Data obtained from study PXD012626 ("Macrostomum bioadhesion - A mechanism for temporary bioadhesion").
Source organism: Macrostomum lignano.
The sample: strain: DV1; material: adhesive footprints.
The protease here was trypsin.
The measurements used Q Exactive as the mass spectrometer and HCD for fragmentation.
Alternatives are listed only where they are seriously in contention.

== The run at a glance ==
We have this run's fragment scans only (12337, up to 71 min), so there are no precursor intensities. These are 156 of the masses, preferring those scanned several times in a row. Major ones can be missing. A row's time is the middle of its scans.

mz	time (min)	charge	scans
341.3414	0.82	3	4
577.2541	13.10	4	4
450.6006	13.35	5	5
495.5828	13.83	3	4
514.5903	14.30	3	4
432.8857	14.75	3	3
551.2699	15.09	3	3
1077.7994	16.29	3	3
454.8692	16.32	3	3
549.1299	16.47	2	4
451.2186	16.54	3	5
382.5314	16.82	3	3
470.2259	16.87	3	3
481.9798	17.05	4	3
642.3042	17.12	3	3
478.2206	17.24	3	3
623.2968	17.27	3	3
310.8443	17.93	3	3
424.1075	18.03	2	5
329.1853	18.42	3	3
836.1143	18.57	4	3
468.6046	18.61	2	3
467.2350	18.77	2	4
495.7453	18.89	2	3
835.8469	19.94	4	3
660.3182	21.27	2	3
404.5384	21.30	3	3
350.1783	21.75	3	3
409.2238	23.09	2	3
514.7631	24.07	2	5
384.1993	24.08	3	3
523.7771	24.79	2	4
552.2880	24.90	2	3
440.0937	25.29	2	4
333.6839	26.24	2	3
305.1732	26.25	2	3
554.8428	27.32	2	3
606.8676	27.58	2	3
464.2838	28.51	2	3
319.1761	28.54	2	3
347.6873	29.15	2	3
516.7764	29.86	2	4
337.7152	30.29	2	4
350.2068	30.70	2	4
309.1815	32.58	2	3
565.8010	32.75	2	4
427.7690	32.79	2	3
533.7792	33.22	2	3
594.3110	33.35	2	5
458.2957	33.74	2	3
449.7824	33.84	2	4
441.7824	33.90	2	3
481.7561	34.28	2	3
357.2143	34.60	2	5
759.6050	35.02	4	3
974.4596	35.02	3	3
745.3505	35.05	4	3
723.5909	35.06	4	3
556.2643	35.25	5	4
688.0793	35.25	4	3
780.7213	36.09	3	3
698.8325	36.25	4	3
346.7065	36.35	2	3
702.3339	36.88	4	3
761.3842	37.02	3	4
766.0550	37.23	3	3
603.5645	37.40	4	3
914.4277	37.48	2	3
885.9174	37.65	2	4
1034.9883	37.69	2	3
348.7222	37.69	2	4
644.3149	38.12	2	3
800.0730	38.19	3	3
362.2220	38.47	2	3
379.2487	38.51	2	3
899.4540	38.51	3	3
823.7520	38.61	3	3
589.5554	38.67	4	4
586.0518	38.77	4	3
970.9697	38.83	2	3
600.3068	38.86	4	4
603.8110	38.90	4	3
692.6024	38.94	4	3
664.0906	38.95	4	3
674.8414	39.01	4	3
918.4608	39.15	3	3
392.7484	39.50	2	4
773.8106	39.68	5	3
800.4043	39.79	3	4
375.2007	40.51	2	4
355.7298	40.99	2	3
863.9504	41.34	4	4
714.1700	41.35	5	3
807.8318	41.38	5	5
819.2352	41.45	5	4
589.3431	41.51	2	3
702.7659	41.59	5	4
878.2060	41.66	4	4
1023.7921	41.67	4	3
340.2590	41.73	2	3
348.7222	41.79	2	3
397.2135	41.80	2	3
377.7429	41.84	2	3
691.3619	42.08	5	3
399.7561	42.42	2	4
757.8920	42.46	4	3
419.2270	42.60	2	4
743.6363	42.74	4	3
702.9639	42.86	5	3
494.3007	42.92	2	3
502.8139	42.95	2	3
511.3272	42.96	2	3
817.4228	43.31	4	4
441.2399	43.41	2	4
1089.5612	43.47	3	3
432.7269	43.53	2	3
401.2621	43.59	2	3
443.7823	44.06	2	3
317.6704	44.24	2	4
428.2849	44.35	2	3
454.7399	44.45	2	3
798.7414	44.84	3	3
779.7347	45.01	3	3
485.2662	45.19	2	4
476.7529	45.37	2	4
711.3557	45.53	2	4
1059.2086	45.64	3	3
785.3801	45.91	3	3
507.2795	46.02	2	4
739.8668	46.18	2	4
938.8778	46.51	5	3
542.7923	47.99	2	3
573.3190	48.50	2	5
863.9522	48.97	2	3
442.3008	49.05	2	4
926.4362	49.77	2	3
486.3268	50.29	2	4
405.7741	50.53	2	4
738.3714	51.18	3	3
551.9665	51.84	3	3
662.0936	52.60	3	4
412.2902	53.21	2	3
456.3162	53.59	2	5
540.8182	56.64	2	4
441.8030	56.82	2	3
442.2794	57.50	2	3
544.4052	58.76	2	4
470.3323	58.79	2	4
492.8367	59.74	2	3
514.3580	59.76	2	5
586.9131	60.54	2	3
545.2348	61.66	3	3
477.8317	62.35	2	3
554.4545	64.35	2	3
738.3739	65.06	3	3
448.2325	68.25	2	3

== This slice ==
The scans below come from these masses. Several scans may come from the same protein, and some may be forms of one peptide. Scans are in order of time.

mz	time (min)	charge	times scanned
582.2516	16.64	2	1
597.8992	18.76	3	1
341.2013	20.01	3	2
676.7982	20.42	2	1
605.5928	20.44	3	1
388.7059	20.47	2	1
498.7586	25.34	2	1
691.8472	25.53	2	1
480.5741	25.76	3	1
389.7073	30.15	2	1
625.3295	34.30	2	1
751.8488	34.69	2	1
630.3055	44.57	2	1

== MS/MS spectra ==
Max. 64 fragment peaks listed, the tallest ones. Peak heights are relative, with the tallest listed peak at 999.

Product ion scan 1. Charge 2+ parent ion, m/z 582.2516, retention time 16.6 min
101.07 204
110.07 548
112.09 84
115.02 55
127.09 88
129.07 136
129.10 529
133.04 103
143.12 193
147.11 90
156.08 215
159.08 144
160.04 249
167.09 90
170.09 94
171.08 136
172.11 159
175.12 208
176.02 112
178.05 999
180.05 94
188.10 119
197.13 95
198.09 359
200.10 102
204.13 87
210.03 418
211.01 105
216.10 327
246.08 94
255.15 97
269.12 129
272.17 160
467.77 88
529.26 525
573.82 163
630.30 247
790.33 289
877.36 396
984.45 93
Peak labels: 101.07 a2, 112.09 R-NH3 immonium, 129.07 b2, 133.04 C(cam) immonium, 175.12 y1, 188.10 a3, 198.09 b3-H2O, 216.10 b3, 255.15 y2-NH3, 269.12 b4-H2O, 272.17 y2, 529.26 y4, 630.30 y5, 790.33 y6, 877.36 y7
First choice: AGSASC[+57.0215]TPC[+57.0215]PR
Certainty: secure, 99%

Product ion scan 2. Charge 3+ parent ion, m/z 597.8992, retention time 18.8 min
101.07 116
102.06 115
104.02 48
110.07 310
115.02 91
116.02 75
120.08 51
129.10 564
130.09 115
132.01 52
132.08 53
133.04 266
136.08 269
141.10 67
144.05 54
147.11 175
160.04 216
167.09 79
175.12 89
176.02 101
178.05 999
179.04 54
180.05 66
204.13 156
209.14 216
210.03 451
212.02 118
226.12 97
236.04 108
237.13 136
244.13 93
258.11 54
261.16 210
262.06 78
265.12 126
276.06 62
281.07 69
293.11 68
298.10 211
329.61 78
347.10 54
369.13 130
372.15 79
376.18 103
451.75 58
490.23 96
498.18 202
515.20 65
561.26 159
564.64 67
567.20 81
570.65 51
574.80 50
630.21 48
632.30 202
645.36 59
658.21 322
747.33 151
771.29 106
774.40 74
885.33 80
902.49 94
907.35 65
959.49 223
Peak labels: 102.06 E immonium, 110.07 H immonium, 129.10 y1-H2O, 130.09 y1-NH3, 133.04 a1, 147.11 y1, 244.13 y2-NH3, 258.11 int DAA, 261.16 y2, 298.10 b2, 329.61 b5^2+, 347.10 int C[+57.0215]DA, 369.13 b3, 372.15 int DAAN, 376.18 y3, 490.23 y4, 498.18 b4, 561.26 y5, 630.21 a5, 632.30 y6, 658.21 b5, 747.33 y7, 771.29 b6, 885.33 b7, 907.35 y8
First choice: C[+57.0215]HAEC[+57.0215]INC[+57.0215]DAANDNK
Certainty: secure, 99%

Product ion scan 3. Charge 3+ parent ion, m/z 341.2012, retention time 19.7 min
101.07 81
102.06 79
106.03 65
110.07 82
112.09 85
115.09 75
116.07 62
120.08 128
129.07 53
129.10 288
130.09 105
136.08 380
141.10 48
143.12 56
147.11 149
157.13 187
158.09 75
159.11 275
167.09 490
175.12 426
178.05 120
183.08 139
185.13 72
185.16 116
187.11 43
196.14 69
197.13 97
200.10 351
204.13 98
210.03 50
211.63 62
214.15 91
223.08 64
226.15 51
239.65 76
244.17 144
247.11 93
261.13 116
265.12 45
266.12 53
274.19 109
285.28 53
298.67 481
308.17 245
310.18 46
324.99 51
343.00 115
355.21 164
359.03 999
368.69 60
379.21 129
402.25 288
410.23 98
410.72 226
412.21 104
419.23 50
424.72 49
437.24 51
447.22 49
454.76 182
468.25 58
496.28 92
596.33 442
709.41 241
Peak labels: 101.07 Q immonium, 110.07 H immonium, 112.09 R-NH3 immonium, 157.13 a2, 158.09 y1-NH3, 175.12 y1, 185.13 b2, 274.19 y2, 298.67 y4^2+, 355.21 y5^2+, 402.25 y3, 410.72 y6-NH3^2+, 419.23 y6^2+, 454.76 y7^2+, 596.33 y4, 709.41 y5
First choice: LAQIH[+57.0215]QVR
Certainty: probable, 90%

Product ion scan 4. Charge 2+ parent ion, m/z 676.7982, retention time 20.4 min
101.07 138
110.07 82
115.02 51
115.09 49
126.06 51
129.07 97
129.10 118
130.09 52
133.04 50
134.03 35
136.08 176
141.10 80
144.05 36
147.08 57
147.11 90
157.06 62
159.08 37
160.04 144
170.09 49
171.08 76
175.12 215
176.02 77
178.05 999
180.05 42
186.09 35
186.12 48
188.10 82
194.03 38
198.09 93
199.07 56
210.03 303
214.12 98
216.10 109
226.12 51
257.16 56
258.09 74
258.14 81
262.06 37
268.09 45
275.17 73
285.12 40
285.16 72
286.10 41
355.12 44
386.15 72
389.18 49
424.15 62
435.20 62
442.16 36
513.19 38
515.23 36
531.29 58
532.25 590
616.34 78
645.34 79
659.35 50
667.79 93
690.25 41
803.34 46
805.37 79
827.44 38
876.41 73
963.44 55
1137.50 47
Peak labels: 101.07 a1, 129.10 y1-H2O, 130.09 y1-NH3, 133.04 C(cam) immonium, 147.11 y1, 188.10 a2, 198.09 b2-H2O, 199.07 b2-NH3, 216.10 b2, 257.16 y2-H2O, 258.14 y2-NH3, 275.17 y2, 285.12 b3-H2O, 286.10 b3-NH3, 386.15 int PC[+57.0215]Q, 435.20 y3, 515.23 y4-NH3, 532.25 y4, 645.34 y5, 667.79 precursor-H2O^2+, 690.25 b7-H2O, 803.34 b8-H2O, 805.37 y6, 876.41 y7, 963.44 y8, 1137.50 y10
First choice: QSSSSAC[+57.0215]LPC[+57.0215]QK
Certainty: secure, 99%

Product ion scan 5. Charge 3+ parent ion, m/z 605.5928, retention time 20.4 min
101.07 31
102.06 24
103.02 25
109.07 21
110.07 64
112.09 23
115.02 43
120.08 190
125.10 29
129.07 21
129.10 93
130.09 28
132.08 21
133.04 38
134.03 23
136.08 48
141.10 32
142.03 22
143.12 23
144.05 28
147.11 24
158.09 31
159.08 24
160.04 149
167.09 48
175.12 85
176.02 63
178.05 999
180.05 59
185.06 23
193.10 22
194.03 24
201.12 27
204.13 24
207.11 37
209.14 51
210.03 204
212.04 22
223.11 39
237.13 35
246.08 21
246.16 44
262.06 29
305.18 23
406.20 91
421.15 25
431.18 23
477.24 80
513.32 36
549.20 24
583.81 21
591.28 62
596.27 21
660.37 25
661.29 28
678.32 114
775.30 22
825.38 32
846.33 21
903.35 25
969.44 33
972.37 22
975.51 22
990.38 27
Peak labels: 112.09 R-NH3 immonium, 120.08 F immonium, 133.04 C(cam) immonium, 158.09 y1-NH3, 175.12 y1, 406.20 y4, 431.18 b3, 477.24 y5, 591.28 y6, 661.29 y7-NH3, 678.32 y7, 775.30 b6, 825.38 y8, 846.33 b7, 903.35 b8, 969.44 y10, 972.37 b9-H2O, 990.38 b9
First choice: NC[+57.0215]RPC[+57.0215]SAGSFSNAGSSR
Certainty: secure, 99%

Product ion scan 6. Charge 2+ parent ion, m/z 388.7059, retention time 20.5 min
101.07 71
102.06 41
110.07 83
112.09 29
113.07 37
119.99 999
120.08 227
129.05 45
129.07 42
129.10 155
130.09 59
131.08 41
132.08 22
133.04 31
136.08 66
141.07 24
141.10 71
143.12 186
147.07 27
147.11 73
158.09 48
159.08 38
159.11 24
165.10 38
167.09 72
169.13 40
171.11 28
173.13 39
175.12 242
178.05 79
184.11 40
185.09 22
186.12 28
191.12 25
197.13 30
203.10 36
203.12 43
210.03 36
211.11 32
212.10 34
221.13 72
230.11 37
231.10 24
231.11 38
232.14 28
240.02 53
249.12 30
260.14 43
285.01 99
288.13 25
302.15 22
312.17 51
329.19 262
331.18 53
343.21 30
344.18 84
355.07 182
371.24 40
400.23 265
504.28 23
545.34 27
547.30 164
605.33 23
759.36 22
Peak labels: 101.07 a2, 112.09 R-NH3 immonium, 120.08 F immonium, 129.07 b2, 158.09 y1-NH3, 175.12 y1, 212.10 b3-H2O, 230.11 b3, 232.14 y2, 312.17 y3-NH3, 329.19 y3, 344.18 y7-H2O^2+, 400.23 y4, 547.30 y5
First choice: AGTFAPGR
Certainty: secure, 99%

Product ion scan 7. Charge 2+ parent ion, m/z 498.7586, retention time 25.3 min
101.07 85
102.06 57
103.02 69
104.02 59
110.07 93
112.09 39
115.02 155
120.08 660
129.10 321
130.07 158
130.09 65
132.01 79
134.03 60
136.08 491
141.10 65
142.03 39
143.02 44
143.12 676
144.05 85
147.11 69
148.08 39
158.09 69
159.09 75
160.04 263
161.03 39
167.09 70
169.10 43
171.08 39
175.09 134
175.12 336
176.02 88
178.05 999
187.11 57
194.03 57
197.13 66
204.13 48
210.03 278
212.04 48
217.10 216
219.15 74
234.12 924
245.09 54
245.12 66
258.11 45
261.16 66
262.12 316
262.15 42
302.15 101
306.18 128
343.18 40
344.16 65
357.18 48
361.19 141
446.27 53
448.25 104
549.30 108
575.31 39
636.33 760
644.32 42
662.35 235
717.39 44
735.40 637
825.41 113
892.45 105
Peak labels: 112.09 R-NH3 immonium, 120.08 F immonium, 158.09 y1-NH3, 169.10 int VS-H2O, 175.12 y1, 187.11 int VS, 234.12 a2, 245.09 b2-NH3, 245.12 y2-NH3, 262.12 b2, 262.15 y2, 343.18 b3-H2O, 344.16 b3-NH3, 361.19 b3, 448.25 y4, 549.30 y5, 636.33 y6, 717.39 y7-H2O, 735.40 y7
First choice: NFVSTSVSR
Certainty: secure, 99%

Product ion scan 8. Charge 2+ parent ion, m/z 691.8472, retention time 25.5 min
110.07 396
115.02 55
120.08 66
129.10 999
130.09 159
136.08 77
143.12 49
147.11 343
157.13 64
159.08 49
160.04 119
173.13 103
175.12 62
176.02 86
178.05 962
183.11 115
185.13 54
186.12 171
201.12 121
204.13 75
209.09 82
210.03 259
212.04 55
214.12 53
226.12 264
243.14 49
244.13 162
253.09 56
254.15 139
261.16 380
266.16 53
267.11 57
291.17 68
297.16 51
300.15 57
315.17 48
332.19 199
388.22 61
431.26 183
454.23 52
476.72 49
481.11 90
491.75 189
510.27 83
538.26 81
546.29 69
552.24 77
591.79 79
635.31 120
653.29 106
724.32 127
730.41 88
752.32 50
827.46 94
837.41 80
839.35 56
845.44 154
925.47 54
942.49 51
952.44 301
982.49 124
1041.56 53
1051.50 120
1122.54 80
Peak labels: 110.07 H immonium, 129.10 y1-H2O, 130.09 y1-NH3, 147.11 y1, 157.13 int AL-CO, 159.08 int SA, 173.13 a2, 183.11 b2-H2O, 185.13 int AL, 201.12 b2, 243.14 y2-H2O, 244.13 y2-NH3, 253.09 int HD, 254.15 b3-H2O, 261.16 y2, 267.11 int EH, 300.15 int DAL, 315.17 y3-NH3, 332.19 y3, 431.26 y4, 476.72 b9^2+, 491.75 y9^2+, 510.27 a5, 538.26 b5, 546.29 y5, 591.79 y11^2+, 635.31 y12^2+, 653.29 b6, 724.32 b7, 730.41 y7, 837.41 b8, 845.44 y8, 952.44 b9, 982.49 y9, 1051.50 b10, 1122.54 b11
First choice: LSAEHDALDVANK
Certainty: secure, 99%

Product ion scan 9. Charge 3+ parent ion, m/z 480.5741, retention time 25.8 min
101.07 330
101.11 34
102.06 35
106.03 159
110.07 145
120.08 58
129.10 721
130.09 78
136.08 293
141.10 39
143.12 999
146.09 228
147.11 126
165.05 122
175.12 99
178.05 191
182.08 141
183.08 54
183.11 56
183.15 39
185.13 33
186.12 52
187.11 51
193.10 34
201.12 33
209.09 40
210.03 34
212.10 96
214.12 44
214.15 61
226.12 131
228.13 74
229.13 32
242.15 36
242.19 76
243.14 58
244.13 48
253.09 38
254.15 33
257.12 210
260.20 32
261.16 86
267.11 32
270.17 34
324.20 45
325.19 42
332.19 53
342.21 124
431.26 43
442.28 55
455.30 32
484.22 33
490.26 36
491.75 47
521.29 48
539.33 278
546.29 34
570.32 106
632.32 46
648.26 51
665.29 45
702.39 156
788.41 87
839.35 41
Peak labels: 101.11 K immonium, 110.07 H immonium, 129.10 y1-H2O, 130.09 y1-NH3, 147.11 y1, 183.11 b2-H2O, 201.12 b2, 243.14 y2-H2O, 244.13 y2-NH3, 254.15 b3-H2O, 261.16 y2, 332.19 y3, 431.26 y4, 491.75 y9^2+, 546.29 y5
First choice: LSAE[+57.0215]HDALDVANK
Certainty: uncertain, 40%
Lower-ranked matches: LSAEH[+57.0215]DALDVANK - outside chance, 20%; [+57.0215]-LSAEHDALDVANK - outside chance, 5%
Positional isomers that this scan does not fully resolve.

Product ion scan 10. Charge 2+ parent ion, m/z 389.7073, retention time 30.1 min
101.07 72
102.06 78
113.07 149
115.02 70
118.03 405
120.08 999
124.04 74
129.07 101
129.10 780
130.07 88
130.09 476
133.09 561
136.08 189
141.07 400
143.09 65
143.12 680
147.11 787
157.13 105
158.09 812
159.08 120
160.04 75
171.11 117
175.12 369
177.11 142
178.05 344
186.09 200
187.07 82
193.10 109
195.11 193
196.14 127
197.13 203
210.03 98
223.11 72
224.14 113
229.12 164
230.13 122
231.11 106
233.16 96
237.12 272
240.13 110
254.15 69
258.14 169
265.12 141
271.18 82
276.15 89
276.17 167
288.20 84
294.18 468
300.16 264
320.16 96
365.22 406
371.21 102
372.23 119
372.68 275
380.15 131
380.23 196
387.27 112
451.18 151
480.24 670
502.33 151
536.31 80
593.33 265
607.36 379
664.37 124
Peak labels: 120.08 F immonium, 129.10 y1-H2O, 130.09 y1-NH3, 147.11 y1, 158.09 a2, 186.09 b2, 271.18 a3, 276.17 y2-H2O, 294.18 y2, 300.16 int ALD, 365.22 y3, 480.24 y4, 593.33 y5, 664.37 y6
First choice: NALDAFK
Certainty: secure, 99%

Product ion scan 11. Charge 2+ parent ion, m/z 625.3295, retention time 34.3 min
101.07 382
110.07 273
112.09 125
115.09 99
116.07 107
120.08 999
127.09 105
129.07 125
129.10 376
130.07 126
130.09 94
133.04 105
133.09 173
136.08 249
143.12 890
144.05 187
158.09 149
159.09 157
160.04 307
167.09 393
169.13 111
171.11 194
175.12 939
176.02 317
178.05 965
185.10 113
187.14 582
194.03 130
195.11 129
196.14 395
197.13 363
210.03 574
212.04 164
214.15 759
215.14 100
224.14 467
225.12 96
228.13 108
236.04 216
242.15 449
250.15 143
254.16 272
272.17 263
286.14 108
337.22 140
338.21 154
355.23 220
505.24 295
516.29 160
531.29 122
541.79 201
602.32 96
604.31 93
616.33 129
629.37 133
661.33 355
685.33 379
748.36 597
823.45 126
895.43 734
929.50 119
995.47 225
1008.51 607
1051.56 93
Peak labels: 101.07 a1, 112.09 R-NH3 immonium, 120.08 F immonium, 158.09 y1-NH3, 175.12 y1, 214.15 a2, 224.14 b2-H2O, 225.12 b2-NH3, 242.15 b2, 337.22 b3-H2O, 338.21 b3-NH3, 355.23 b3, 505.24 y5, 604.31 y6, 616.33 precursor-H2O^2+, 661.33 y7, 748.36 y8, 895.43 y9, 1008.51 y10
First choice: QLIFSGVGGTDR
Certainty: secure, 99%

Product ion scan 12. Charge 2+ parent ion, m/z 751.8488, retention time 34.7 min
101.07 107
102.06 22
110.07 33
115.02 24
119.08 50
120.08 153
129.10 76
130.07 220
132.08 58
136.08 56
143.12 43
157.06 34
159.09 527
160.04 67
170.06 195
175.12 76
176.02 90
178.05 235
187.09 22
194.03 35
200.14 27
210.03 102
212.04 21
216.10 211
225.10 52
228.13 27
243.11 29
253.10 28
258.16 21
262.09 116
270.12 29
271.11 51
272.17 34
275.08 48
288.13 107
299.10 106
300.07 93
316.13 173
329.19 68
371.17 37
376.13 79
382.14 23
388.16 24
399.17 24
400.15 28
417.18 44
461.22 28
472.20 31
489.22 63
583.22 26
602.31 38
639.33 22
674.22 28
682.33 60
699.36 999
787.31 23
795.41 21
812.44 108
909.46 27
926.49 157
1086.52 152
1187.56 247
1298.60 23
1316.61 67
Peak labels: 102.06 E immonium, 159.09 W immonium, 175.12 y1, 200.14 int NI-CO, 228.13 int NI, 262.09 int TC[+57.0215], 272.17 y2, 275.08 int C[+57.0215]N, 288.13 a2, 316.13 b2, 329.19 y3, 371.17 int PLC[+57.0215], 376.13 int TC[+57.0215]N, 388.16 int C[+57.0215]NI, 399.17 b3-H2O, 417.18 b3, 472.20 y4-NH3, 489.22 y4, 602.31 y5, 674.22 b5-NH3, 682.33 y6-NH3, 699.36 y6, 787.31 b6-NH3, 812.44 y7, 909.46 y8-NH3, 926.49 y8, 1086.52 y9, 1187.56 y10, 1298.60 y11-H2O, 1316.61 y11
First choice: WETC[+57.0215]NIPLC[+57.0215]GPR
Certainty: secure, 99%

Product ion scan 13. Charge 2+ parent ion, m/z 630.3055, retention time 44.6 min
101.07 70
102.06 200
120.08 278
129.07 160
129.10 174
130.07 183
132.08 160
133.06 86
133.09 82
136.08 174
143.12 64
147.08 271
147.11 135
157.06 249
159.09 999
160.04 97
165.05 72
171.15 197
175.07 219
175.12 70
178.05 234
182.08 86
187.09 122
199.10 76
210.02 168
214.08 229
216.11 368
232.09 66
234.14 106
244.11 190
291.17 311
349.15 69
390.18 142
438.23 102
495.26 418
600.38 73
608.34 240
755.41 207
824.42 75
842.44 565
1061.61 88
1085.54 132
Peak labels: 120.08 F immonium, 129.10 y1-H2O, 147.08 a2, 147.11 y1, 157.06 b2-H2O, 159.09 W immonium, 175.07 b2, 214.08 b3-H2O, 216.11 int GW-CO, 232.09 b3, 234.14 y2, 244.11 int GW, 291.17 y3, 349.15 int GFGS, 438.23 y4, 495.26 y5, 608.34 y6, 755.41 y7, 824.42 y8-H2O, 842.44 y8, 1085.54 y10
First choice: SSGWSFLGFGSK
Certainty: secure, 99%

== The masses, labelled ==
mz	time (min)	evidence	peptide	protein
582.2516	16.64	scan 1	AGSASC[+57.0215]TPC[+57.0215]PR	MACPF domain-containing protein (A0A267E523)
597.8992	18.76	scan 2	C[+57.0215]HAEC[+57.0215]INC[+57.0215]DAANDNK	MACPF domain-containing protein (A0A267E1U5)
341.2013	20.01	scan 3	LAQIH[+57.0215]QVR	Uncharacterized protein (A0A267E4I6)
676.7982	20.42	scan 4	QSSSSAC[+57.0215]LPC[+57.0215]QK	MACPF domain-containing protein (A0A267E1U5)
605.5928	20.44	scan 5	NC[+57.0215]RPC[+57.0215]SAGSFSNAGSSR	MACPF domain-containing protein (A0A267E1U5)
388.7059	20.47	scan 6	AGTFAPGR	MACPF domain-containing protein (A0A267E1U5)
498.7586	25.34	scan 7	NFVSTSVSR	MACPF domain-containing protein (A0A267E1U5)
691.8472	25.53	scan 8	LSAEHDALDVANK	Large ribosomal subunit protein uL23 N-terminal domain-containing protein (A0A267G2U2)
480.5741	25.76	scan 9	LSAE[+57.0215]HDALDVANK (only a guess)	Large ribosomal subunit protein uL23 N-terminal domain-containing protein (A0A267G2U2), if the peptide is right
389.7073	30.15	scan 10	NALDAFK	Large ribosomal subunit protein uL23 N-terminal domain-containing protein (A0A267G2U2)
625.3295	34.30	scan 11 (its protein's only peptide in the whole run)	QLIFSGVGGTDR	CS domain-containing protein (A0A267E1H9) (rests on one peptide)
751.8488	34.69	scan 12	WETC[+57.0215]NIPLC[+57.0215]GPR	MACPF domain-containing protein (A0A267E1U5)
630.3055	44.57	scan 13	SSGWSFLGFGSK	MACPF domain-containing protein (A0A267E1U5)

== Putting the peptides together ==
- Scans 2, 4, 5, 6, 7, 12 and 13: 7 peptides of MACPF domain-containing protein (BOX15_Mlig022132g2, A0A267E1U5). These scans cover residues 461-472, 986-1000, 1357-1368, 1434-1441, 1445-1461, 1508-1516 and 1579-1590 of its 1678 residues.
- Scans 8 and 10: 2 peptides of Large ribosomal subunit protein uL23 N-terminal domain-containing protein (BOX15_Mlig022537g1, A0A267G2U2). These scans cover residues 51-57 and 122-134 of its 138 residues. Scan 9 may belong here too.